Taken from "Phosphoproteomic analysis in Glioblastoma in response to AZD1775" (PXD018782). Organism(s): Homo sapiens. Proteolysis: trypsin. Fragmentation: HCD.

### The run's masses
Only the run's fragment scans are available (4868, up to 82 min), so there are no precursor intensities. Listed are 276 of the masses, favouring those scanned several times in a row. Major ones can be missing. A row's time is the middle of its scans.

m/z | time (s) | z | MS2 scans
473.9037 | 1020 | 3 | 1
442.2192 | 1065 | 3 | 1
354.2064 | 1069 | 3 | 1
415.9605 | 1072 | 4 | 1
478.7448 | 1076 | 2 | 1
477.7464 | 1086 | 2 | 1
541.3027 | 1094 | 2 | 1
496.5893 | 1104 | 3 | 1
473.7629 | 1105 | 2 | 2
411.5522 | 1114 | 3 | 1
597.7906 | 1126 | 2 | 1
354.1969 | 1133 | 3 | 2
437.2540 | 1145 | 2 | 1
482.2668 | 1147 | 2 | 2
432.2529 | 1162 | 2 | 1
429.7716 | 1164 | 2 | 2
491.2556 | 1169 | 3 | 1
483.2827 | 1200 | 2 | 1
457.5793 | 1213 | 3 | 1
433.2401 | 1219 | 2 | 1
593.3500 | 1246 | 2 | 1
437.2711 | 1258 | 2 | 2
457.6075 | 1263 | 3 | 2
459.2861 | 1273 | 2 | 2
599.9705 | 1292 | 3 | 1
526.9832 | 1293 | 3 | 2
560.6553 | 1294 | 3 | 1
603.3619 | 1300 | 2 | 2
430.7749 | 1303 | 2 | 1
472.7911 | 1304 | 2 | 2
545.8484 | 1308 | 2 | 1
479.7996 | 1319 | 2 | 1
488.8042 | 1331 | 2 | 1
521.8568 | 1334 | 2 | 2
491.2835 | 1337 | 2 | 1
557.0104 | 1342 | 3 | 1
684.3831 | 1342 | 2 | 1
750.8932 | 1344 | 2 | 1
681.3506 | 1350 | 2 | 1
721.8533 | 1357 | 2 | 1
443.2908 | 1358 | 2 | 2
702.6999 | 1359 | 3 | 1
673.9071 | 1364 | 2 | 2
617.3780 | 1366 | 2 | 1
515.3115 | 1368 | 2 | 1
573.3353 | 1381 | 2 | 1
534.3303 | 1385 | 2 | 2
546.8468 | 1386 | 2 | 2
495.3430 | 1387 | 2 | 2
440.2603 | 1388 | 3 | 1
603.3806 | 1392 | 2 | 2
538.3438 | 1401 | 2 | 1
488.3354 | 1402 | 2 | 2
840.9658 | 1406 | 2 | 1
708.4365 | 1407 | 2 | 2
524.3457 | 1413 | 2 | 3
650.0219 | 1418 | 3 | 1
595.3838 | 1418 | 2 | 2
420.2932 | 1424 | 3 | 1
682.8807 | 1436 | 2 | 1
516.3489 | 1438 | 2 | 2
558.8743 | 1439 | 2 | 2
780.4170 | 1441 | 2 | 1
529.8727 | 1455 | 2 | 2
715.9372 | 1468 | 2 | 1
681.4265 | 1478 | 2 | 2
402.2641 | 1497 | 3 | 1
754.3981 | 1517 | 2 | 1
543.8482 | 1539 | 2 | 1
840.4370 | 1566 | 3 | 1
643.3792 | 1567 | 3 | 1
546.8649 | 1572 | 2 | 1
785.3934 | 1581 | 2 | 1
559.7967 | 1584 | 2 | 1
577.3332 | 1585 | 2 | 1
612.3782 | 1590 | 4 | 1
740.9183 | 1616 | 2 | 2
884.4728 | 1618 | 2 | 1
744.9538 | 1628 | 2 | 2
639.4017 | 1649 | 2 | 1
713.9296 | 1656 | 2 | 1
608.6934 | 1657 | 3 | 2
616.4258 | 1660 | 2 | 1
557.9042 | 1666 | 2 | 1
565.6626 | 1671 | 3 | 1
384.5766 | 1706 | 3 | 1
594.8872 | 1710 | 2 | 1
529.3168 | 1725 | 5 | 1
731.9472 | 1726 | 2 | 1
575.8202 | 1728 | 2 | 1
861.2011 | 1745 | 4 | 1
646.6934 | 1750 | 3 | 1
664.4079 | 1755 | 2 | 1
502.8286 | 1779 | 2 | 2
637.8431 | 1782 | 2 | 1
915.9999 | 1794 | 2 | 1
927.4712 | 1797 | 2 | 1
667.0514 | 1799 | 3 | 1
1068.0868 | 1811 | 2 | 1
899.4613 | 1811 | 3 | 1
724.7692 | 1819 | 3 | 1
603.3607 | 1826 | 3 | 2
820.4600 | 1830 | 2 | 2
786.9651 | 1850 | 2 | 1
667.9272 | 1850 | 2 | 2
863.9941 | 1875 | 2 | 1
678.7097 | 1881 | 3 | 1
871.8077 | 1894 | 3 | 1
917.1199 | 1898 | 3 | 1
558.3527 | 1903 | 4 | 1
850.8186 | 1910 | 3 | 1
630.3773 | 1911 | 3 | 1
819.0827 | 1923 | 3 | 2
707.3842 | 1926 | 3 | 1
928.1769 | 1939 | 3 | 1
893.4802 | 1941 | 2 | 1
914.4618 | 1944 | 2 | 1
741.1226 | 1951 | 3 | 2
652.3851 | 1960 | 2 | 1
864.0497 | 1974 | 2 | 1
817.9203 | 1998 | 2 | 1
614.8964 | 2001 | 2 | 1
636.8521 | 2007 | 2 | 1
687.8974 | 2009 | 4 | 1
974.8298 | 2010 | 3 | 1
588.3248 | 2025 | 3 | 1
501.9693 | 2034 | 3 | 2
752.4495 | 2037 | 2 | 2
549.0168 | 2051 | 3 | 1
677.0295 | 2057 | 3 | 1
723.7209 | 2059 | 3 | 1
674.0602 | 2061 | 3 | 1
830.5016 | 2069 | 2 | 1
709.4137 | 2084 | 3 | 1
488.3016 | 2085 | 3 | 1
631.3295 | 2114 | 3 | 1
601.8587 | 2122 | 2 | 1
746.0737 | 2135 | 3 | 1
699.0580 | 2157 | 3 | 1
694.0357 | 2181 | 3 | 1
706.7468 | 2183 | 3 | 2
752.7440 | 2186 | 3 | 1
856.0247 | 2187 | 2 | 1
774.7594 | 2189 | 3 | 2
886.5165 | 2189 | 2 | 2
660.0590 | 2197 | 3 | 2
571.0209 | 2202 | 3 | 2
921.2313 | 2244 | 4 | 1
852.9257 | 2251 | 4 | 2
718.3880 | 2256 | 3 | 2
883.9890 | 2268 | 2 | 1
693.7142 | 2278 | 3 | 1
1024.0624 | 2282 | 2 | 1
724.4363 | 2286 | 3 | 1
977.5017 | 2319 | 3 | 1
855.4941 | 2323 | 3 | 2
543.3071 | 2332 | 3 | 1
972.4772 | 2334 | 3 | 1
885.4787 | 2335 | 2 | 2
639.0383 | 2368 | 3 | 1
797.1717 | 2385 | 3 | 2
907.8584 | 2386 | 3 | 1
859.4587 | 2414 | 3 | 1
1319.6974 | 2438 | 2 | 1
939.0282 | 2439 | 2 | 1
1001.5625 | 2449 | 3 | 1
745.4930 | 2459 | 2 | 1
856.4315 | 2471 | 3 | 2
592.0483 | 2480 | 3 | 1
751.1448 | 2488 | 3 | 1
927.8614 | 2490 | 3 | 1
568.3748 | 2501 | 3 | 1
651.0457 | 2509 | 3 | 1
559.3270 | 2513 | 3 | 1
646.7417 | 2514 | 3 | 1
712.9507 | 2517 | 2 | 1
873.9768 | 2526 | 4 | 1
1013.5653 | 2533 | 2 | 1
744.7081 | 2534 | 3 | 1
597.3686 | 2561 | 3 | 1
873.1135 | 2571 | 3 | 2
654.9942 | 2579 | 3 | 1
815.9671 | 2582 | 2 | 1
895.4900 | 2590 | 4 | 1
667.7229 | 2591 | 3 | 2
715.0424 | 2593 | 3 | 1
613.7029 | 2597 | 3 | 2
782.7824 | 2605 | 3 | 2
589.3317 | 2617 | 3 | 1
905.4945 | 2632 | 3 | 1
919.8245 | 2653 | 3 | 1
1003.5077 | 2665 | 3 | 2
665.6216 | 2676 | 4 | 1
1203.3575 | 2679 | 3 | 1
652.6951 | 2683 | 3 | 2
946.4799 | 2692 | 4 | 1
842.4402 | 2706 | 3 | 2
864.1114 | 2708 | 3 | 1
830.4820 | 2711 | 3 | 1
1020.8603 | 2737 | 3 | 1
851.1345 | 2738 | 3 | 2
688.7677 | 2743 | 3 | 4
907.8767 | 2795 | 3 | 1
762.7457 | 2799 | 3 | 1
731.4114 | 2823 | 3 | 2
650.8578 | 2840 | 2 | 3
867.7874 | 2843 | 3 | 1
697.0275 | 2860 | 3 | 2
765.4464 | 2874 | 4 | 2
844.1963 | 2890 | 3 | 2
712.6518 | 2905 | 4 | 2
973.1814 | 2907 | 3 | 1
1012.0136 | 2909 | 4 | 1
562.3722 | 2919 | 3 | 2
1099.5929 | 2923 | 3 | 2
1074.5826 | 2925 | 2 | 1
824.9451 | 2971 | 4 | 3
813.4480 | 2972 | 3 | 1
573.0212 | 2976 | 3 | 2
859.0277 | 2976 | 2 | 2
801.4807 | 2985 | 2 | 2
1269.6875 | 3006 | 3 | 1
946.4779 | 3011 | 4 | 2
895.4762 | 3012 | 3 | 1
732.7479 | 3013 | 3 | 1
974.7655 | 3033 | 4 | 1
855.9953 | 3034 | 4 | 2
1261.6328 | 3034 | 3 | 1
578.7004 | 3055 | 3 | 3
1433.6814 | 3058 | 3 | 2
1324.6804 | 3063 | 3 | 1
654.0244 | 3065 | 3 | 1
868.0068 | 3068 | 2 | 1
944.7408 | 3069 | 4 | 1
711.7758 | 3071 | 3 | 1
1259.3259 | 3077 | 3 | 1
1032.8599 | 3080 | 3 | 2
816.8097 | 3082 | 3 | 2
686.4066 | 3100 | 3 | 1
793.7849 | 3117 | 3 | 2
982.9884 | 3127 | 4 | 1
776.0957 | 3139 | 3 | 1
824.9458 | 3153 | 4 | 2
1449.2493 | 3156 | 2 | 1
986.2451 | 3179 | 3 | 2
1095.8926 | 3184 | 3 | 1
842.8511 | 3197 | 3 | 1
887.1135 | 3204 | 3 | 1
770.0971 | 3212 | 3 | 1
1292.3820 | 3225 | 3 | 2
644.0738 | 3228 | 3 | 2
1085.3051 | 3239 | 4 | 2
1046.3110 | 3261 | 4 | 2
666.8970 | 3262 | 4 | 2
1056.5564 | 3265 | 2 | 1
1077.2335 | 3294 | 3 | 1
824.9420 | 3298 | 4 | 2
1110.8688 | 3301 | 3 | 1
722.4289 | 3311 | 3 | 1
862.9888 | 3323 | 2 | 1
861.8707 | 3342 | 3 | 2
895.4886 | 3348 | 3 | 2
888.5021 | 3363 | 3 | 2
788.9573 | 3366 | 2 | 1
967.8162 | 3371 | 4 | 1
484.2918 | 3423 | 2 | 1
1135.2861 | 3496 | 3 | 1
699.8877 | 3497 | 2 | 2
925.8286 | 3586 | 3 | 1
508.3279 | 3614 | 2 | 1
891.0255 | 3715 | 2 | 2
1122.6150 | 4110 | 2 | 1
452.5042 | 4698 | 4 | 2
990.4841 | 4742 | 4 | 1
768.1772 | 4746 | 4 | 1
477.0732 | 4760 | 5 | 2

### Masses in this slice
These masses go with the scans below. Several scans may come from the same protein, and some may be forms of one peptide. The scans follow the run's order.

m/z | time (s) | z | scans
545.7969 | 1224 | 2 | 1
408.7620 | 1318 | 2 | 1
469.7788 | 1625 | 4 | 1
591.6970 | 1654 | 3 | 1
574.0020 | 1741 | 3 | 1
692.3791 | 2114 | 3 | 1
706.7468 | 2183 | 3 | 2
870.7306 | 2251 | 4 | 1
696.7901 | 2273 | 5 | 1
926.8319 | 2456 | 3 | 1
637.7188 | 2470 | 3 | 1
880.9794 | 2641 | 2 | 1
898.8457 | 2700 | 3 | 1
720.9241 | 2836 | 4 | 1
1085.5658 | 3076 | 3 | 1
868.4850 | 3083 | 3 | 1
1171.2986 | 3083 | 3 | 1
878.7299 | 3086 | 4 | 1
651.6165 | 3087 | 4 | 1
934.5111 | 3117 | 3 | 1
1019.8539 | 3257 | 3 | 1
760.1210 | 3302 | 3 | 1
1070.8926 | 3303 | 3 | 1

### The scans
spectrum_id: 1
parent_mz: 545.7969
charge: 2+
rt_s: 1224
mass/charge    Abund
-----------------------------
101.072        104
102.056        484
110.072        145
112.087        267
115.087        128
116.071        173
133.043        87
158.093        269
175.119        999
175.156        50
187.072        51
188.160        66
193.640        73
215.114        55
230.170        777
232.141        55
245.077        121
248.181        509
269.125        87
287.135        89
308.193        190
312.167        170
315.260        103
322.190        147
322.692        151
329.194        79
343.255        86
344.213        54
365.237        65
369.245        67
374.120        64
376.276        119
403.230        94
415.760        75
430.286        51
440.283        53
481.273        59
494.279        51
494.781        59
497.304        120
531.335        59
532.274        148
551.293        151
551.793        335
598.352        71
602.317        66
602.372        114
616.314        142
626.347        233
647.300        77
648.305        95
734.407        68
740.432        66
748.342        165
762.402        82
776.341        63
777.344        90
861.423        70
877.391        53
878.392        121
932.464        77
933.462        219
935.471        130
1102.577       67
Shortlist: {"[+229.1629]-LSTAC[+57.0215]PGR": 0.99}
Protein: Exportin-2 (CSE1L, P55060)
Fragment assignments: 112.087 -> imm R-NH3; 133.043 -> imm C(cam); 158.093 -> y1-NH3; 175.119 -> y1; 215.114 -> y2-NH3; 230.170 -> tag ion; 232.141 -> y2; 312.167 -> y3-NH3; 315.260 -> a1; 329.194 -> y3; 343.255 -> b1; 430.286 -> b2; 531.335 -> b3; 602.372 -> b4; 734.407 -> a5; 748.342 -> y7; 762.402 -> b5

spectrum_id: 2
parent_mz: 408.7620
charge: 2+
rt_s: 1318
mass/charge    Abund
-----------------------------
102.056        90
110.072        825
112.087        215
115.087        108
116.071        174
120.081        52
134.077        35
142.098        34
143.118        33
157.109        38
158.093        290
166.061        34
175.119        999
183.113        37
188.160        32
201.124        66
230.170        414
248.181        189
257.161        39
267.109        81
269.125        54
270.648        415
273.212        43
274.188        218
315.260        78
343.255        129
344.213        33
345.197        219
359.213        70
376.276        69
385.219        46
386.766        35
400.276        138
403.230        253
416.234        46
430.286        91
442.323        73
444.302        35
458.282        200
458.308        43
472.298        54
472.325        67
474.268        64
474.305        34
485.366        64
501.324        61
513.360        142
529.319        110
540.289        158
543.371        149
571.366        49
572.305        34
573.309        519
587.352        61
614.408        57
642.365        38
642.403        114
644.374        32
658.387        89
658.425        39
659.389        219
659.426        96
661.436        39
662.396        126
Shortlist: unassigned

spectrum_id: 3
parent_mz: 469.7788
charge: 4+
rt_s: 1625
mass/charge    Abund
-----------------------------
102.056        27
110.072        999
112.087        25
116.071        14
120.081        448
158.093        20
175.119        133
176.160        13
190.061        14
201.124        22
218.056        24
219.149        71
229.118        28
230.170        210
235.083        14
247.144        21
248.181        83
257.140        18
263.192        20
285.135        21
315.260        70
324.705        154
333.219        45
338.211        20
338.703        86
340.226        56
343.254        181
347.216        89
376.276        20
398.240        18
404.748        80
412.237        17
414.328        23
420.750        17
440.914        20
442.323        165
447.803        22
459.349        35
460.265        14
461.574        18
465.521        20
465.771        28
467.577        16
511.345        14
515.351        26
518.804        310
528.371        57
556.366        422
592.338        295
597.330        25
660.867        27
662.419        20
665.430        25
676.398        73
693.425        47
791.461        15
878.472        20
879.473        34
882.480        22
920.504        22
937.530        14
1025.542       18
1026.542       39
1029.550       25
Shortlist: {"[+229.1629]-LVNHFVEEFK[+229.1629]R": 0.99}
Protein: Heat shock 70 kDa protein 1A (HSPA1A, P0DMV8)
Fragment assignments: 102.056 -> imm E; 110.072 -> imm H; 112.087 -> imm R-NH3; 120.081 -> imm F; 158.093 -> y1-NH3; 175.119 -> y1; 201.124 -> int. VE-CO; 219.149 -> int. FV-CO; 229.118 -> int. VE; 230.170 -> tag ion; 247.144 -> int. FV; 257.140 -> int. HF-CO; 285.135 -> int. HF; 315.260 -> a1; 338.211 -> b4-H2O++; 338.703 -> b4-NH3++; 340.226 -> y3++; 343.254 -> b1; 347.216 -> b4++; 404.748 -> y4++; 412.237 -> b5-NH3++; 414.328 -> a2; 420.750 -> b5++; 440.914 -> y8+++; 442.323 -> b2; 460.265 -> y5-H2O++; 465.521 -> precursor-NH3++++; 465.771 -> precursor-NH3++++ M+1; 515.351 -> y2-NH3; 518.804 -> y6++; 528.371 -> a3; 556.366 -> b3; 592.338 -> y7++; 660.867 -> y8++; 662.419 -> y3-NH3; 665.430 -> a4; 676.398 -> b4-NH3; 693.425 -> b4; 791.461 -> y4-NH3; 920.504 -> y5-NH3; 937.530 -> y5

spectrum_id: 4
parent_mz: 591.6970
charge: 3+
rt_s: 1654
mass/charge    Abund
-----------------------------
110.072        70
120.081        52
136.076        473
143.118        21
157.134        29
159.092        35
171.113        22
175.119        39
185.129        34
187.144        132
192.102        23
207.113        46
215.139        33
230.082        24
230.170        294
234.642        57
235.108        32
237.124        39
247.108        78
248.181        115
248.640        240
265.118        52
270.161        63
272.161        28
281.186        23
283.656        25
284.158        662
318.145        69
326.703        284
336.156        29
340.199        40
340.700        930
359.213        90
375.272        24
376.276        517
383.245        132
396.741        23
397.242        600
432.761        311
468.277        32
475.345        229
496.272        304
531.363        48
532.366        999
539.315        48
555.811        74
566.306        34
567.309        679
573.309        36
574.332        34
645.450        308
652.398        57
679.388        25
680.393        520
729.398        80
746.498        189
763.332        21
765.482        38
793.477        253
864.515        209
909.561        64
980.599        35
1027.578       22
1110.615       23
Shortlist: {"[+229.1629]-EHALLAYTLGVK[+229.1629]": 0.99}
Protein: Elongation factor 1-alpha 1 (EEF1A1, P68104) (or a close relative)
Fragment assignments: 110.072 -> imm H; 136.076 -> imm Y; 143.118 -> int. LG-CO; 157.134 -> int. AL-CO; 171.113 -> int. LG; 185.129 -> int. AL; 187.144 -> int. TL-CO; 207.113 -> int. AY-CO; 215.139 -> int. TL; 230.170 -> tag ion; 235.108 -> int. AY; 237.124 -> int. YT-CO; 247.108 -> int. YT-H2O; 248.640 -> b2++; 265.118 -> int. YT; 272.161 -> int. TLG; 284.158 -> b3++; 318.145 -> int. AYT-H2O; 336.156 -> int. AYT; 340.700 -> b4++; 359.213 -> b1; 376.276 -> y1; 397.242 -> b5++; 432.761 -> b6++; 468.277 -> a2; 475.345 -> y2; 496.272 -> b2; 532.366 -> y3; 539.315 -> a3; 555.811 -> b8-H2O++; 567.309 -> b3; 645.450 -> y4; 652.398 -> a4; 680.393 -> b4; 746.498 -> y5; 765.482 -> a5; 793.477 -> b5; 864.515 -> b6; 909.561 -> y6; 980.599 -> y7; 1027.578 -> b7; 1110.615 -> b8-H2O

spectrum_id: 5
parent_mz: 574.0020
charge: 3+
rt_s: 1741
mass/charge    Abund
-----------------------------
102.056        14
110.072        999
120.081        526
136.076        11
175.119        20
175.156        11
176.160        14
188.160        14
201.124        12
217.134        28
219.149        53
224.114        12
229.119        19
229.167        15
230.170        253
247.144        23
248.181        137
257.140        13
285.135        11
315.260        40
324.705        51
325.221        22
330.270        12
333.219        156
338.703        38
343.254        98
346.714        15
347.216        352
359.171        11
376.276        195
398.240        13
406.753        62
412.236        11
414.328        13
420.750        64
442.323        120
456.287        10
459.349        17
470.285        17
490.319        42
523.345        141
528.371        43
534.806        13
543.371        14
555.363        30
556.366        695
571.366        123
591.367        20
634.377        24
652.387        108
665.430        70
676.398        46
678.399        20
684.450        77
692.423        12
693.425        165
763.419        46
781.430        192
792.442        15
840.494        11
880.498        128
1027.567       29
Compared with scan 3, the neutral mass is about 156.10 Da lighter. Recurring here: that scan's b1, b2, b3, b4, b4++ and b5++. Shifted by that mass: that scan's y5 to 781.430 (y4 here).
Shortlist: {"[+229.1629]-LVNHFVEEFK[+229.1629]": 0.99}
Protein: Heat shock 70 kDa protein 1A (HSPA1A, P0DMV8)
Fragment assignments: 102.056 -> imm E; 110.072 -> imm H; 120.081 -> imm F; 201.124 -> int. VE-CO; 219.149 -> int. FV-CO; 229.119 -> int. VE; 230.170 -> tag ion; 247.144 -> int. FV; 257.140 -> int. HF-CO; 285.135 -> int. HF; 315.260 -> a1; 338.703 -> b4-NH3++; 343.254 -> b1; 347.216 -> b4++; 376.276 -> y1; 412.236 -> b5-NH3++; 414.328 -> a2; 420.750 -> b5++; 442.323 -> b2; 470.285 -> b6++; 523.345 -> y2; 528.371 -> a3; 534.806 -> b7++; 556.366 -> b3; 634.377 -> y3-H2O; 652.387 -> y3; 665.430 -> a4; 676.398 -> b4-NH3; 693.425 -> b4; 763.419 -> y4-H2O; 781.430 -> y4; 840.494 -> b5; 880.498 -> y5; 1027.567 -> y6

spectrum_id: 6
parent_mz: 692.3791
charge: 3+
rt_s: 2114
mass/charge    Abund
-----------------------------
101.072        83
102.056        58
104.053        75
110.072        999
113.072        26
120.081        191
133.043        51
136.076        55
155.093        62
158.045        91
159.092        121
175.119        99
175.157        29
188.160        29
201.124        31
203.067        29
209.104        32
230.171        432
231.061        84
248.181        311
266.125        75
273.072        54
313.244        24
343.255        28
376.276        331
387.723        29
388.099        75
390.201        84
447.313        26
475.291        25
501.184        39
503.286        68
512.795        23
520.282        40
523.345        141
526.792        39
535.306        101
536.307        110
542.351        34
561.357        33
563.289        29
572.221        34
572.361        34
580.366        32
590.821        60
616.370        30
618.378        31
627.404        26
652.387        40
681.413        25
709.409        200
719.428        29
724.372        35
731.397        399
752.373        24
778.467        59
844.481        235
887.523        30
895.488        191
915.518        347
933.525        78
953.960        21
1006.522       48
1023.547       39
Shortlist: {"[+229.1629]-C[+57.0215]ILDLAHQWGEFK[+229.1629]": 0.99}
Protein: Branched-chain-amino-acid aminotransferase, cytosolic (BCAT1, P54687)
Fragment assignments: 101.072 -> imm Q; 102.056 -> imm E; 110.072 -> imm H; 120.081 -> imm F; 133.043 -> imm C(cam); 159.092 -> imm W; 209.104 -> int. AH; 230.171 -> tag ion; 266.125 -> int. HQ; 376.276 -> y1; 390.201 -> b1; 475.291 -> a2; 503.286 -> b2; 523.345 -> y2; 526.792 -> b7++; 590.821 -> b8++; 616.370 -> b3; 652.387 -> y3; 709.409 -> y4; 731.397 -> b4; 844.481 -> b5; 887.523 -> a6; 895.488 -> y5; 915.518 -> b6; 1006.522 -> y6-NH3; 1023.547 -> y6

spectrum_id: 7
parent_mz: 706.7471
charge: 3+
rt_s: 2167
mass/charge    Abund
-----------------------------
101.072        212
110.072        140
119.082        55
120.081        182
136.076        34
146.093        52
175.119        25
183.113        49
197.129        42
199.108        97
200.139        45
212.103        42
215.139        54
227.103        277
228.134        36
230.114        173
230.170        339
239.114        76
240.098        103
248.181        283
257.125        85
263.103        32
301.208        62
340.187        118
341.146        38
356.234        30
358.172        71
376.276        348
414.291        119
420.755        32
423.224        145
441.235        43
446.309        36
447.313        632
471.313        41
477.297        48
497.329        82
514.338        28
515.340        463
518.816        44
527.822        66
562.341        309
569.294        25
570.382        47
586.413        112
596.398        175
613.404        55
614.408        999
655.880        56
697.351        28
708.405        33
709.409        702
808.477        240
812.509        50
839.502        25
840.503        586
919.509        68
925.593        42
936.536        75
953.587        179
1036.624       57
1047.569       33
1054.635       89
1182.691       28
Shortlist: {"[+229.1629]-ALTVPELTQQVFDAK[+229.1629]": 0.99}
Protein: Tubulin beta chain (TUBB, P07437)
Fragment assignments: 101.072 -> imm Q; 120.081 -> imm F; 197.129 -> int. VP; 199.108 -> int. PE-CO; 200.139 -> int. QV-CO; 212.103 -> int. TQ-H2O; 215.139 -> int. LT; 227.103 -> int. PE; 228.134 -> int. QV; 230.114 -> int. TQ; 230.170 -> tag ion; 257.125 -> int. QQ; 263.103 -> int. FD; 301.208 -> b1; 340.187 -> int. PEL; 358.172 -> int. TQQ; 376.276 -> y1; 414.291 -> b2; 441.235 -> int. PELT; 447.313 -> y2; 497.329 -> b3-H2O; 515.340 -> b3; 562.341 -> y3; 569.294 -> int. PELTQ; 586.413 -> a4; 596.398 -> b4-H2O; 614.408 -> b4; 697.351 -> int. PELTQQ; 709.409 -> y4; 808.477 -> y5; 812.509 -> a6; 840.503 -> b6; 919.509 -> y6-NH3; 925.593 -> a7; 936.536 -> y6; 953.587 -> b7; 1036.624 -> b8-H2O; 1047.569 -> y7-NH3; 1054.635 -> b8; 1182.691 -> b9

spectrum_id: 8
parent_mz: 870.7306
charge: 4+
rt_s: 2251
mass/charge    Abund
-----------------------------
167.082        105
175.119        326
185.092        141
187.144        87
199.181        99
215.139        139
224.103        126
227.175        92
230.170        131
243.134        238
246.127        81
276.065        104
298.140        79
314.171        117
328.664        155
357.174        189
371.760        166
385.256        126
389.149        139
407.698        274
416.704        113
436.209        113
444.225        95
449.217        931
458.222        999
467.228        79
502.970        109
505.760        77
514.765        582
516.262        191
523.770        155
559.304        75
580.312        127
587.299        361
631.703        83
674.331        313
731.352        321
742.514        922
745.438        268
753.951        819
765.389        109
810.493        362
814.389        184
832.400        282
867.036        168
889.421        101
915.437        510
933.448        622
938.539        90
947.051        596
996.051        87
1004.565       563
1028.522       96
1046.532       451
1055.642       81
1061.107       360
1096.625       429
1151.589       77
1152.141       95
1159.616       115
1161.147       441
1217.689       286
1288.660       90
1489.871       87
Shortlist: {"[+229.1629]-DGNASGTTLLEALDC[+57.0215]ILPPTRPTDK[+229.1629]PLR": 0.99}
Protein: Elongation factor 1-alpha 1 (EEF1A1, P68104) (or a close relative)
Fragment assignments: 175.119 -> y1; 187.144 -> int. TL-CO; 199.181 -> int. LL-CO; 215.139 -> int. TL; 227.175 -> int. LL; 230.170 -> tag ion; 243.134 -> int. LE; 276.065 -> int. DC[+57.0215]; 314.171 -> int. LEA; 371.760 -> y4++; 385.256 -> y3; 389.149 -> int. LDC[+57.0215]; 502.970 -> y11+++; 516.262 -> b3; 559.304 -> a4; 587.299 -> b4; 631.703 -> y14+++; 674.331 -> b5; 731.352 -> b6; 742.514 -> y4; 745.438 -> y11-NH3++; 753.951 -> y11++; 810.493 -> y12++; 814.389 -> b7-H2O; 832.400 -> b7; 867.036 -> y13++; 915.437 -> b8-H2O; 933.448 -> b8; 938.539 -> y14-NH3++; 947.051 -> y14++; 996.051 -> y15-NH3++; 1004.565 -> y15++; 1028.522 -> b9-H2O; 1046.532 -> b9; 1055.642 -> y7; 1061.107 -> y16++; 1096.625 -> y17++; 1152.141 -> y18-H2O++; 1159.616 -> b10; 1161.147 -> y18++; 1217.689 -> y19++; 1288.660 -> b11; 1489.871 -> y11-NH3

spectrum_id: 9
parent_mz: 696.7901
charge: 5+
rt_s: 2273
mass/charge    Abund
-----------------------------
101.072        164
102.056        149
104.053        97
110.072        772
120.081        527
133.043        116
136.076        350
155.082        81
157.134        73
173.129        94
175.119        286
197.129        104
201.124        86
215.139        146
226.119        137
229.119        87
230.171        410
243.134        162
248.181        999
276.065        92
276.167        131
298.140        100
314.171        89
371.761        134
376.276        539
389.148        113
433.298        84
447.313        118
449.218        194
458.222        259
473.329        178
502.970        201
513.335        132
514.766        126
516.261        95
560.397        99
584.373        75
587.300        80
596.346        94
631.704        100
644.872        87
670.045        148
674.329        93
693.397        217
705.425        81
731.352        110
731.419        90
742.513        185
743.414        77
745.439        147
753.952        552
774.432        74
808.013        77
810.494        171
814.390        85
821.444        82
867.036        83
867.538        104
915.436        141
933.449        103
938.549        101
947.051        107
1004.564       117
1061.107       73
Same neutral mass as scan 8, at another charge and at about the same time. Recurring here: that scan's y11++, y11+++, y12++, y13++, y14++, y14+++, y15++ and y16++.
Shortlist: {"[+229.1629]-DGNASGTTLLEALDC[+57.0215]ILPPTRPTDK[+229.1629]PLR": 0.99}
Protein: Elongation factor 1-alpha 1 (EEF1A1, P68104) (or a close relative)
Fragment assignments: 102.056 -> imm E; 133.043 -> imm C(cam); 175.119 -> y1; 230.171 -> tag ion; 314.171 -> int. LEA; 371.761 -> y4++; 389.148 -> int. LDC[+57.0215]; 502.970 -> y11+++; 516.261 -> b3; 587.300 -> b4; 631.704 -> y14+++; 670.045 -> y15+++; 674.329 -> b5; 705.425 -> y10++; 731.352 -> b6; 731.419 -> y17+++; 742.513 -> y4; 745.439 -> y11-NH3++; 753.952 -> y11++; 774.432 -> y18+++; 810.494 -> y12++; 814.390 -> b7-H2O; 867.036 -> y13++; 867.538 -> y13++ M+1; 915.436 -> b8-H2O; 933.449 -> b8; 947.051 -> y14++; 1004.564 -> y15++; 1061.107 -> y16++

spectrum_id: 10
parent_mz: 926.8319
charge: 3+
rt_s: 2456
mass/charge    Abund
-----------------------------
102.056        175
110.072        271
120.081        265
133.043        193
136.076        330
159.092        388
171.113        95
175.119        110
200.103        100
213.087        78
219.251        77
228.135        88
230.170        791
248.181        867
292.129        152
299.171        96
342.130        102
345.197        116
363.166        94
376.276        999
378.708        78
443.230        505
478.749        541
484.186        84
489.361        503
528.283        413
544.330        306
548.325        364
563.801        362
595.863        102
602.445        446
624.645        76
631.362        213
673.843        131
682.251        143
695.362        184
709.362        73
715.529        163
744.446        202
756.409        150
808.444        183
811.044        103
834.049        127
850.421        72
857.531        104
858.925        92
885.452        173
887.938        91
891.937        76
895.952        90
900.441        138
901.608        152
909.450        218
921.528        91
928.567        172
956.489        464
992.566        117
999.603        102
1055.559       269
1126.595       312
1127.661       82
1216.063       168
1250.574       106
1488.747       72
Shortlist: {"[+229.1629]-SINPDEAVAYGAAVQAAILM[+15.9949]GDK[+229.1629]": 0.99}
Protein: Heat shock 70 kDa protein 1A (HSPA1A, P0DMV8) (or a close relative)
Fragment assignments: 102.056 -> imm E; 136.076 -> imm Y; 200.103 -> int. GAA; 230.170 -> tag ion; 292.129 -> int. AYG; 299.171 -> int. AVQ; 342.130 -> int. PDE; 363.166 -> int. AYGA; 376.276 -> y1; 544.330 -> b3; 548.325 -> y3; 631.362 -> y4-CH4SO; 695.362 -> y4; 744.446 -> y5-CH4SO; 756.409 -> b5; 808.444 -> y5; 857.531 -> y6-CH4SO; 885.452 -> b6; 921.528 -> y6; 928.567 -> y7-CH4SO; 956.489 -> b7; 992.566 -> y7; 999.603 -> y8-CH4SO; 1055.559 -> b8; 1126.595 -> b9; 1127.661 -> y9-CH4SO; 1488.747 -> b13

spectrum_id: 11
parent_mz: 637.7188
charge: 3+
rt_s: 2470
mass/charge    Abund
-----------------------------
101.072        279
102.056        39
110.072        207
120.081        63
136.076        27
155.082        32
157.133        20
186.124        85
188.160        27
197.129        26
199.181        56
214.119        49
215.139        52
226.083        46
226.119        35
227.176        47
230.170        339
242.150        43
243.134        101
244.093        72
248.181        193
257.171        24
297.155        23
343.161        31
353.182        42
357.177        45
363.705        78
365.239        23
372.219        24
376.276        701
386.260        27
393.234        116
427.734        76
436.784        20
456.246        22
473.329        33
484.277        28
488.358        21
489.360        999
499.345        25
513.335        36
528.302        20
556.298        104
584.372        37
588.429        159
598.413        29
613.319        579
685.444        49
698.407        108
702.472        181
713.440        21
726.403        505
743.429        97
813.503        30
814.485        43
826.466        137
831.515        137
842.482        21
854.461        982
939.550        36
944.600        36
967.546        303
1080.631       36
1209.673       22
Shortlist: {"[+229.1629]-YYGLQILENVIK[+229.1629]": 0.99}
Protein: Exportin-1 (XPO1, O14980)
Fragment assignments: 101.072 -> imm Q; 102.056 -> imm E; 136.076 -> imm Y; 186.124 -> int. NV-CO; 199.181 -> int. IL-CO; 214.119 -> int. NV; 215.139 -> int. LE-CO; 226.083 -> int. EN-H2O; 227.176 -> int. IL; 230.170 -> tag ion; 242.150 -> int. LQ; 243.134 -> int. LE; 244.093 -> int. EN; 343.161 -> int. ENV; 357.177 -> int. LEN; 365.239 -> a1; 376.276 -> y1; 393.234 -> b1; 456.246 -> int. LENV; 484.277 -> int. QILE; 489.360 -> y2; 528.302 -> a2; 556.298 -> b2; 584.372 -> y8-H2O++; 588.429 -> y3; 613.319 -> b3; 685.444 -> y4-NH3; 698.407 -> a4; 702.472 -> y4; 726.403 -> b4; 813.503 -> y5-H2O; 814.485 -> y5-NH3; 826.466 -> a5; 831.515 -> y5; 854.461 -> b5; 939.550 -> a6; 944.600 -> y6; 967.546 -> b6; 1080.631 -> b7; 1209.673 -> b8

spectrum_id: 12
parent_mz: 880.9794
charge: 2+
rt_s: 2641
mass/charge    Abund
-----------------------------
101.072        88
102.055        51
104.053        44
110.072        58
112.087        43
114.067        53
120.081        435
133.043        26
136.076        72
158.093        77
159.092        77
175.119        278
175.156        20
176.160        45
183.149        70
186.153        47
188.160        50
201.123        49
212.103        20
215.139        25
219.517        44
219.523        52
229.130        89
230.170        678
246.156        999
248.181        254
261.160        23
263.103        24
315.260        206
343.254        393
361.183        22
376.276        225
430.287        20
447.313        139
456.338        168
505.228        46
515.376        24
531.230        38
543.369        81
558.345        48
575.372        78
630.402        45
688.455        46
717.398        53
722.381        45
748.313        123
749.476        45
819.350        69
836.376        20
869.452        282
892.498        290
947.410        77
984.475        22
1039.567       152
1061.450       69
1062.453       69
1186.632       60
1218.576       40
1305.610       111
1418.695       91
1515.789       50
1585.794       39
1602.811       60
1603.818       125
Shortlist: {"[+229.1629]-LLSSFDFFLTDAR": 0.99}
Protein: Ribosomal L1 domain-containing protein 1 (RSL1D1, O76021)
Fragment assignments: 112.087 -> imm R-NH3; 120.081 -> imm F; 158.093 -> y1-NH3; 175.119 -> y1; 201.123 -> int. LS; 215.139 -> int. LT; 229.130 -> y2-NH3; 230.170 -> tag ion; 246.156 -> y2; 261.160 -> int. FL; 263.103 -> int. FD; 315.260 -> a1; 343.254 -> b1; 361.183 -> y3; 456.338 -> b2; 515.376 -> a3; 543.369 -> b3; 630.402 -> b4; 722.381 -> y6; 869.452 -> y7; 892.498 -> b6; 984.475 -> y8; 1039.567 -> b7; 1186.632 -> b8; 1218.576 -> y10; 1305.610 -> y11; 1418.695 -> y12; 1515.789 -> b11

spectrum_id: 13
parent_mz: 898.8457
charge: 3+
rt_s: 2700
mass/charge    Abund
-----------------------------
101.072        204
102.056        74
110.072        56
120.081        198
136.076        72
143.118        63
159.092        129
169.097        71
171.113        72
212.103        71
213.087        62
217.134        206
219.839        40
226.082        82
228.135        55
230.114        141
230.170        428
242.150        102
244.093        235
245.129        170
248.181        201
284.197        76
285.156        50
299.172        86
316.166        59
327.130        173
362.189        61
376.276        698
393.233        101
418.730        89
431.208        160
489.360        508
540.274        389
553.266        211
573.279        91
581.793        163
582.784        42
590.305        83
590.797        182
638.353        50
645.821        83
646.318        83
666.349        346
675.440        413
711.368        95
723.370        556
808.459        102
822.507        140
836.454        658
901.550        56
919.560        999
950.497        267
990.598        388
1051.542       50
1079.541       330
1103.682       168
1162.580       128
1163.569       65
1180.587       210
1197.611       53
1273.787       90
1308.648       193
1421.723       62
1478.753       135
Shortlist: {"[+229.1629]-YC[+57.0215]IGLNETQLGIIAPFWLK[+229.1629]": 0.99}
Protein: Enoyl-CoA delta isomerase 1, mitochondrial (ECI1, P42126)
Fragment assignments: 101.072 -> imm Q; 102.056 -> imm E; 120.081 -> imm F; 136.076 -> imm Y; 143.118 -> int. IG-CO; 159.092 -> imm W; 169.097 -> int. AP; 171.113 -> int. IG; 212.103 -> int. TQ-H2O; 217.134 -> int. PF-CO; 226.082 -> int. NE-H2O; 228.135 -> int. LN; 230.114 -> int. TQ; 230.170 -> tag ion; 242.150 -> int. QL; 244.093 -> int. NE; 245.129 -> int. PF; 284.197 -> int. IGL; 285.156 -> int. GLN; 299.172 -> int. QLG; 316.166 -> int. APF; 376.276 -> y1; 393.233 -> b1; 431.208 -> int. PFW; 489.360 -> y2; 553.266 -> b2; 638.353 -> a3; 666.349 -> b3; 675.440 -> y3; 723.370 -> b4; 808.459 -> a5; 822.507 -> y4; 836.454 -> b5; 919.560 -> y5; 950.497 -> b6; 990.598 -> y6; 1051.542 -> a7; 1079.541 -> b7; 1103.682 -> y7; 1162.580 -> b8-H2O; 1163.569 -> b8-NH3; 1180.587 -> b8; 1273.787 -> y9; 1308.648 -> b9; 1421.723 -> b10; 1478.753 -> b11

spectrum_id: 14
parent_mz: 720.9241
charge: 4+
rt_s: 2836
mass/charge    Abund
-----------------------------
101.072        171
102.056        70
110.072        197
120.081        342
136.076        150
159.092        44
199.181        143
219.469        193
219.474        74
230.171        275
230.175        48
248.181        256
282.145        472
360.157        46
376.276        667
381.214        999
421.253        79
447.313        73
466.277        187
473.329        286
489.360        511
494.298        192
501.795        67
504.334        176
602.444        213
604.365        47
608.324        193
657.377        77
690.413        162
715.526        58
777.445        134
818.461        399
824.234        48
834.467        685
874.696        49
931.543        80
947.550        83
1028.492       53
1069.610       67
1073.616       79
Shortlist: {"[+229.1629]-QYSPLLAAFTTQGQSELTLLLK[+229.1629]": 0.90}
Protein: eIF5-mimic protein 2 (BZW1, Q7L1Q6)
Fragment assignments: 101.072 -> imm Q; 102.056 -> imm E; 120.081 -> imm F; 136.076 -> imm Y; 230.171 -> tag ion; 376.276 -> y1; 489.360 -> y2; 602.444 -> y3; 608.324 -> b3; 715.526 -> y4; 818.461 -> b5; 931.543 -> b6; 1073.616 -> b8

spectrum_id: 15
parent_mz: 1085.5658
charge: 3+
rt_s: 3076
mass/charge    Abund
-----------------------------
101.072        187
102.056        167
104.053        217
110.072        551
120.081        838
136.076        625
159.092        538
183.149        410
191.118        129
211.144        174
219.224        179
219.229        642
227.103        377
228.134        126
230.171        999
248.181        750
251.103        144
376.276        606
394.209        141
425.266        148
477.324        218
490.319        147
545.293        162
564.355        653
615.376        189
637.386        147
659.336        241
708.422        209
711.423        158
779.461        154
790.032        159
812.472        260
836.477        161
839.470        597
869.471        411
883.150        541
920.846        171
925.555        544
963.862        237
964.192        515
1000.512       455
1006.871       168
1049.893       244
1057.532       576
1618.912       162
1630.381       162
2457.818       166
Shortlist: {"[+229.1629]-WENPLMGWASTADPLSNMVLTFSTK[+229.1629]": 0.90}
Protein: NADH dehydrogenase [ubiquinone] iron-sulfur protein 4, mitochondrial (NDUFS4, O43181)
Fragment assignments: 102.056 -> imm E; 104.053 -> imm M; 120.081 -> imm F; 159.092 -> imm W; 230.171 -> tag ion; 376.276 -> y1; 477.324 -> y2; 545.293 -> b2; 564.355 -> y3; 659.336 -> b3; 711.423 -> y4; 812.472 -> y5; 869.471 -> b5; 925.555 -> y6; 1000.512 -> b6; 1057.532 -> b7

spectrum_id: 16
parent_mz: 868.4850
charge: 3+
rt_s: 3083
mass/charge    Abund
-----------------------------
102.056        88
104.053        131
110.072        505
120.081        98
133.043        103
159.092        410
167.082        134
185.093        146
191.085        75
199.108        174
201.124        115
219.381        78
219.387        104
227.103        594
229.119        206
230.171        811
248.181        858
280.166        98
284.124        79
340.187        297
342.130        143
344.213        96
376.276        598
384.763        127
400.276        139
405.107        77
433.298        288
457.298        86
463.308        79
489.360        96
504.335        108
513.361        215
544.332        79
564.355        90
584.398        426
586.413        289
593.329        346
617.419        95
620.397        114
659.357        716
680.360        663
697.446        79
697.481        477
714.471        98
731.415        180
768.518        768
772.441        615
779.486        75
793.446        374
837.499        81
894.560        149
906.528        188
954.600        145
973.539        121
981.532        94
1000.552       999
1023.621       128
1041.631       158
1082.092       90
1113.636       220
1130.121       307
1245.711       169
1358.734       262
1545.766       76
Shortlist: {"[+229.1629]-GILAIAWSMADPELLLSC[+57.0215]GK[+229.1629]": 0.99}
Protein: Protein transport protein Sec31A (SEC31A, O94979)
Fragment assignments: 102.056 -> imm E; 104.053 -> imm M; 133.043 -> imm C(cam); 159.092 -> imm W; 230.171 -> tag ion; 284.124 -> int. ADP; 340.187 -> int. PEL; 342.130 -> int. DPE; 376.276 -> y1; 400.276 -> b2; 433.298 -> y2; 513.361 -> b3; 584.398 -> b4; 593.329 -> y3; 680.360 -> y4; 697.481 -> b5; 768.518 -> b6; 793.446 -> y5; 906.528 -> y6; 954.600 -> b7; 1023.621 -> b8-H2O; 1041.631 -> b8; 1245.711 -> y9; 1358.734 -> b11

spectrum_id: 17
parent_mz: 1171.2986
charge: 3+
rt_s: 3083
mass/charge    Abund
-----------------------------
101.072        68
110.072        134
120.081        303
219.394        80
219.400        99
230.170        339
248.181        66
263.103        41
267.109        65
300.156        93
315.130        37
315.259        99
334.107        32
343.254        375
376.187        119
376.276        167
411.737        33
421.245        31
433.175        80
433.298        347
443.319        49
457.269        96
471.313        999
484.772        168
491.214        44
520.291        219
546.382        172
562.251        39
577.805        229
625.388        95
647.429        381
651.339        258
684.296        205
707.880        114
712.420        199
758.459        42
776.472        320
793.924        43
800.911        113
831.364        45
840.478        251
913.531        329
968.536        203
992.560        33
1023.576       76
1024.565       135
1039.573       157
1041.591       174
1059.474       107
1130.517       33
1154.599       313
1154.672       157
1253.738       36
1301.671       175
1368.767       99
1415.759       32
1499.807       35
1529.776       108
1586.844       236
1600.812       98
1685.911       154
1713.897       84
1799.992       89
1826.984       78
Shortlist: {"[+229.1629]-IQPGSQQADFLDALIVSMDVIQHETIGK[+229.1629]": 0.99}
Protein: X-ray repair cross-complementing protein 5 (XRCC5, P13010)
Fragment assignments: 101.072 -> imm Q; 110.072 -> imm H; 120.081 -> imm F; 230.170 -> tag ion; 263.103 -> int. DF; 267.109 -> int. HE; 300.156 -> int. LDA; 315.130 -> int. QAD; 315.259 -> a1; 334.107 -> int. SMD; 343.254 -> b1; 376.187 -> int. DFL; 376.276 -> y1; 433.175 -> int. VSMD; 433.298 -> y2; 443.319 -> a2; 457.269 -> y6++; 471.313 -> b2; 491.214 -> int. DFLD; 546.382 -> y3; 625.388 -> b4; 647.429 -> y4; 712.420 -> b5; 758.459 -> y5-H2O; 776.472 -> y5; 793.924 -> y12++; 840.478 -> b6; 913.531 -> y6; 968.536 -> b7; 1023.576 -> y7-H2O; 1024.565 -> y7-NH3; 1039.573 -> b8; 1041.591 -> y7; 1154.599 -> b9; 1154.672 -> y8; 1253.738 -> y9; 1301.671 -> b10; 1368.767 -> y10; 1499.807 -> y11; 1529.776 -> b12; 1586.844 -> y12; 1600.812 -> b13; 1685.911 -> y13; 1713.897 -> b14; 1826.984 -> b15

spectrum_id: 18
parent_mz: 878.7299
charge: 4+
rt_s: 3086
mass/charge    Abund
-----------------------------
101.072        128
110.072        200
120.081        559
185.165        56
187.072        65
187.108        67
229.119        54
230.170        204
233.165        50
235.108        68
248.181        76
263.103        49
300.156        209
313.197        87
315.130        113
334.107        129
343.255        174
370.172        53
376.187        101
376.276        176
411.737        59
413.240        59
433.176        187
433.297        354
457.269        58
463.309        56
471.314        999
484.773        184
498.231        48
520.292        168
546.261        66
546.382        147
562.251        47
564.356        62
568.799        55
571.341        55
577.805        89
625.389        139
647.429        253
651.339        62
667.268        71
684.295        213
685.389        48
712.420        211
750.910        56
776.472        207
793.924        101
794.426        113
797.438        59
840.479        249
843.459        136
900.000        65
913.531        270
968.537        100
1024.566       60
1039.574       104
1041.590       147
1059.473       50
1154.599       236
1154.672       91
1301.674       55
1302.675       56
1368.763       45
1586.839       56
The same neutral mass as scan 17, at another charge and at about the same time. Recurring here: that scan's y5, y6, y6++, y7, y8, y10, y12 and y12++.
Shortlist: {"[+229.1629]-IQPGSQQADFLDALIVSMDVIQHETIGK[+229.1629]": 0.99}
Protein: X-ray repair cross-complementing protein 5 (XRCC5, P13010)
Fragment assignments: 101.072 -> imm Q; 110.072 -> imm H; 120.081 -> imm F; 187.072 -> int. AD; 187.108 -> int. VS; 229.119 -> int. LD; 230.170 -> tag ion; 235.108 -> int. DF-CO; 263.103 -> int. DF; 300.156 -> int. LDA; 315.130 -> int. QAD; 334.107 -> int. SMD; 343.255 -> b1; 370.172 -> int. QPGS; 376.187 -> int. DFL; 376.276 -> y1; 413.240 -> int. LDAL; 433.176 -> int. VSMD; 433.297 -> y2; 457.269 -> y6++; 471.314 -> b2; 498.231 -> int. PGSQQ; 546.382 -> y3; 625.389 -> b4; 647.429 -> y4; 712.420 -> b5; 776.472 -> y5; 793.924 -> y12++; 794.426 -> y12++ M+1; 840.479 -> b6; 843.459 -> y13++; 900.000 -> y14++; 913.531 -> y6; 968.537 -> b7; 1024.566 -> y7-NH3; 1039.574 -> b8; 1041.590 -> y7; 1154.599 -> b9; 1154.672 -> y8; 1301.674 -> b10; 1302.675 -> b10 M+1; 1368.763 -> y10; 1586.839 -> y12

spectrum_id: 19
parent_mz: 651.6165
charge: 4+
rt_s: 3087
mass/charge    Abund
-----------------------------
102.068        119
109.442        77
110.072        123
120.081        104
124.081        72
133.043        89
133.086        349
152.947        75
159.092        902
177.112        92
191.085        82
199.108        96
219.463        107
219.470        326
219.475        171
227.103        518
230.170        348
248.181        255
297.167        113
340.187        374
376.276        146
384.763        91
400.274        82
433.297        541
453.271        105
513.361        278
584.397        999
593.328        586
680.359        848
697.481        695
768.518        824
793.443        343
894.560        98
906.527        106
Same neutral mass as scan 16, in a different charge state and at about the same time. Shared peaks include scan 16's b5, b6, y1, y2, y3, y4, y5 and y6.
Shortlist: {"[+229.1629]-GILAIAWSMADPELLLSC[+57.0215]GK[+229.1629]": 0.99}
Protein: Protein transport protein Sec31A (SEC31A, O94979)
Fragment assignments: 133.043 -> imm C(cam); 159.092 -> imm W; 199.108 -> int. PE-CO; 227.103 -> int. PE; 230.170 -> tag ion; 297.167 -> y3++; 340.187 -> int. PEL; 376.276 -> y1; 400.274 -> b2; 433.297 -> y2; 453.271 -> int. PELL; 513.361 -> b3; 584.397 -> b4; 593.328 -> y3; 680.359 -> y4; 697.481 -> b5; 768.518 -> b6; 793.443 -> y5; 906.527 -> y6

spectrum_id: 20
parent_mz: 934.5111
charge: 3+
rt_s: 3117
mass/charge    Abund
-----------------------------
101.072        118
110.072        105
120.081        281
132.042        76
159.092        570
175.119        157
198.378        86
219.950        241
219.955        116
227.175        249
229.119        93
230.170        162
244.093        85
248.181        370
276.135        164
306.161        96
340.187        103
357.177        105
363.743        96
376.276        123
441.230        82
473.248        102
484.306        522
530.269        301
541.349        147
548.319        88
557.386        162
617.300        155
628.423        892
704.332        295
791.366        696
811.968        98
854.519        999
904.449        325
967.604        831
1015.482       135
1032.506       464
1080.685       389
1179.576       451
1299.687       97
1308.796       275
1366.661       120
Shortlist: {"[+229.1629]-LLTAPELILDQWFQLSSSGPNSR": 0.99}
Protein: Extended synaptotagmin-1 (ESYT1, Q9BSJ8)
Fragment assignments: 101.072 -> imm Q; 120.081 -> imm F; 159.092 -> imm W; 175.119 -> y1; 227.175 -> int. LI; 229.119 -> int. LD; 230.170 -> tag ion; 244.093 -> int. DQ; 276.135 -> int. FQ; 340.187 -> int. PEL; 357.177 -> int. LDQ; 473.248 -> y4; 530.269 -> y5; 557.386 -> b3; 617.300 -> y6; 628.423 -> b4; 704.332 -> y7; 791.366 -> y8; 854.519 -> b6; 904.449 -> y9; 967.604 -> b7; 1015.482 -> y10-NH3; 1032.506 -> y10; 1080.685 -> b8; 1179.576 -> y11; 1308.796 -> b10

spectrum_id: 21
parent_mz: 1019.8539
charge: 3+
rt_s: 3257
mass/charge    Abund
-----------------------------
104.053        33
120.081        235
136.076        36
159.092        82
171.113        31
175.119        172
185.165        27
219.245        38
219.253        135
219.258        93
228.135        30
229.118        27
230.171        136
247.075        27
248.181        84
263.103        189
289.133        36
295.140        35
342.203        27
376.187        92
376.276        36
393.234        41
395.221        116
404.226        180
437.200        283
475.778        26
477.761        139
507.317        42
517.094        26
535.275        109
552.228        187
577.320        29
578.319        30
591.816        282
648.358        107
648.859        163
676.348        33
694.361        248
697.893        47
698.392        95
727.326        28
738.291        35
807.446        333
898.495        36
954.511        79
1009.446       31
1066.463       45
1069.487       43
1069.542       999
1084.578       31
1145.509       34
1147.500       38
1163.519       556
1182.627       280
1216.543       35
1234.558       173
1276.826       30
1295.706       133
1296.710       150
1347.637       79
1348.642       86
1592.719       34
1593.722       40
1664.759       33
Shortlist: {"[+229.1629]-YAETLFDILVAGGMLAPGGTLADDMMR": 0.99}
Protein: eIF5-mimic protein 2 (BZW1, Q7L1Q6)
Fragment assignments: 104.053 -> imm M; 120.081 -> imm F; 136.076 -> imm Y; 171.113 -> int. VA; 175.119 -> y1; 228.135 -> int. VAG; 229.118 -> int. DI; 230.171 -> tag ion; 247.075 -> int. DM; 263.103 -> int. FD; 289.133 -> y2-NH3; 342.203 -> int. DIL; 376.187 -> int. LFD; 393.234 -> b1; 437.200 -> y3; 552.228 -> y4; 676.348 -> b4-H2O; 694.361 -> b4; 738.291 -> y6; 807.446 -> b5; 954.511 -> b6; 1009.446 -> y9; 1066.463 -> y10; 1069.542 -> b7; 1145.509 -> y11-H2O; 1163.519 -> y11; 1182.627 -> b8; 1216.543 -> y12-H2O; 1234.558 -> y12; 1295.706 -> b9; 1296.710 -> b9 M+1; 1347.637 -> y13; 1348.642 -> y13 M+1; 1592.719 -> y16; 1593.722 -> y16 M+1

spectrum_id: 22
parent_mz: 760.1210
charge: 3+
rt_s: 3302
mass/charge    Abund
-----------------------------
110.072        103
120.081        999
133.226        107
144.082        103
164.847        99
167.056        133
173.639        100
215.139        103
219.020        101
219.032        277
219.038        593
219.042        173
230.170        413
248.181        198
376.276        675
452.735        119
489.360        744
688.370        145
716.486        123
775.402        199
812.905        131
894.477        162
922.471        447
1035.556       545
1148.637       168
Shortlist: {"[+229.1629]-TELDSFLIEITANILK[+229.1629]": 0.99}
Protein: 6-phosphogluconate dehydrogenase, decarboxylating (PGD, P52209)
Fragment assignments: 120.081 -> imm F; 215.139 -> int. IT; 230.170 -> tag ion; 376.276 -> y1; 489.360 -> y2; 688.370 -> b4; 716.486 -> y4; 775.402 -> b5; 894.477 -> a6; 922.471 -> b6; 1035.556 -> b7; 1148.637 -> b8

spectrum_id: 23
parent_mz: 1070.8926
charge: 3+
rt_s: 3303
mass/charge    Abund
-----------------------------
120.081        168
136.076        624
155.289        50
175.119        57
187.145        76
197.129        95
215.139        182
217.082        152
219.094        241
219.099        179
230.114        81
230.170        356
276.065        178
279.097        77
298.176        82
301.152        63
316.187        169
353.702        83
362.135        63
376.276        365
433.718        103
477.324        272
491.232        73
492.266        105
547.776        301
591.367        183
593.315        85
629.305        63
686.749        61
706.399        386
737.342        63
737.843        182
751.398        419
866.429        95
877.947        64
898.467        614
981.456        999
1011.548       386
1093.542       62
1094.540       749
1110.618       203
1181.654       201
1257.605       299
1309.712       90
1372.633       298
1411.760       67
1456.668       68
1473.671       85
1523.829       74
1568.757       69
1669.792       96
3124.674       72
Shortlist: {"[+229.1629]-FDTLC[+57.0215]DLYDTLTITQAVIFC[+57.0215]NTK[+229.1629]": 0.99}
Protein: Eukaryotic initiation factor 4A-III (EIF4A3, P38919)
Fragment assignments: 120.081 -> imm F; 136.076 -> imm Y; 187.145 -> int. TL-CO; 197.129 -> int. TL-H2O; 215.139 -> int. TL; 217.082 -> int. DT; 230.114 -> int. TQ; 230.170 -> tag ion; 276.065 -> int. C[+57.0215]D; 279.097 -> int. YD; 298.176 -> int. TLT-H2O; 301.152 -> int. TQA; 316.187 -> int. TLT; 376.276 -> y1; 477.324 -> y2; 492.266 -> b2; 591.367 -> y3; 593.315 -> b3; 706.399 -> b4; 751.398 -> y4; 866.429 -> b5; 898.467 -> y5; 981.456 -> b6; 1011.548 -> y6; 1094.540 -> b7; 1110.618 -> y7; 1181.654 -> y8; 1257.605 -> b8; 1309.712 -> y9; 1372.633 -> b9; 1473.671 -> b10; 1568.757 -> b11-H2O; 1669.792 -> b12-H2O

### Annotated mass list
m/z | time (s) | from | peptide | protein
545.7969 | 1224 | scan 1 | [+229.1629]-LSTAC[+57.0215]PGR | CSE1L
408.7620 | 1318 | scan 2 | unlabelled | -
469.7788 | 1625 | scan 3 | [+229.1629]-LVNHFVEEFK[+229.1629]R | HSPA1A
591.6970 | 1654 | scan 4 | [+229.1629]-EHALLAYTLGVK[+229.1629] | EEF1A1 (or a close relative)
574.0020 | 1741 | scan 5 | [+229.1629]-LVNHFVEEFK[+229.1629] | HSPA1A
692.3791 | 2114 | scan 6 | [+229.1629]-C[+57.0215]ILDLAHQWGEFK[+229.1629] | BCAT1
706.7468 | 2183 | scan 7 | [+229.1629]-ALTVPELTQQVFDAK[+229.1629] | TUBB
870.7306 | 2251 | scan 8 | [+229.1629]-DGNASGTTLLEALDC[+57.0215]ILPPTRPTDK[+229.1629]PLR | EEF1A1 (or a close relative)
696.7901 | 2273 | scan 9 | [+229.1629]-DGNASGTTLLEALDC[+57.0215]ILPPTRPTDK[+229.1629]PLR | EEF1A1 (or a close relative)
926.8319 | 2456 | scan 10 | [+229.1629]-SINPDEAVAYGAAVQAAILM[+15.9949]GDK[+229.1629] | HSPA1A (or a close relative)
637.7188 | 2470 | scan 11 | [+229.1629]-YYGLQILENVIK[+229.1629] | XPO1
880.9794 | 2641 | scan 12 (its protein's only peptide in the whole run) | [+229.1629]-LLSSFDFFLTDAR | RSL1D1 (rests on one peptide)
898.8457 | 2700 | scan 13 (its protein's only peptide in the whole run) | [+229.1629]-YC[+57.0215]IGLNETQLGIIAPFWLK[+229.1629] | ECI1 (rests on one peptide)
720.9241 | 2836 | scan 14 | [+229.1629]-QYSPLLAAFTTQGQSELTLLLK[+229.1629] | BZW1
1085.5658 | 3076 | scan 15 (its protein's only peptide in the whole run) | [+229.1629]-WENPLMGWASTADPLSNMVLTFSTK[+229.1629] | NDUFS4 (rests on one peptide)
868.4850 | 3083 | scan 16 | [+229.1629]-GILAIAWSMADPELLLSC[+57.0215]GK[+229.1629] | SEC31A
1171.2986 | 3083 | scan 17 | [+229.1629]-IQPGSQQADFLDALIVSMDVIQHETIGK[+229.1629] | XRCC5
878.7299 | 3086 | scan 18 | [+229.1629]-IQPGSQQADFLDALIVSMDVIQHETIGK[+229.1629] | XRCC5
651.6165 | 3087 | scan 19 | [+229.1629]-GILAIAWSMADPELLLSC[+57.0215]GK[+229.1629] | SEC31A
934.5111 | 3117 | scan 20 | [+229.1629]-LLTAPELILDQWFQLSSSGPNSR | ESYT1
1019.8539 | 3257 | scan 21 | [+229.1629]-YAETLFDILVAGGMLAPGGTLADDMMR | BZW1
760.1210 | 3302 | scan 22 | [+229.1629]-TELDSFLIEITANILK[+229.1629] | PGD
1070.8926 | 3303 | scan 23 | [+229.1629]-FDTLC[+57.0215]DLYDTLTITQAVIFC[+57.0215]NTK[+229.1629] | EIF4A3

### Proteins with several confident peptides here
- Scans 3, 5 and 10: 3 peptides of Heat shock 70 kDa protein 1A (HSPA1A, P0DMV8). These scans cover residues 237-247 and 362-384 of its 641 residues. 1 of the peptides could also come from a close relative.
- Scans 4, 8 and 9: 2 peptides of Elongation factor 1-alpha 1 (EEF1A1, P68104). These scans cover residues 135-146 and 220-247 of its 462 residues. Each could also come from a close relative.
- Scans 14 and 21: 2 peptides of eIF5-mimic protein 2 (BZW1, Q7L1Q6). These scans cover residues 66-92 and 323-344 of its 419 residues.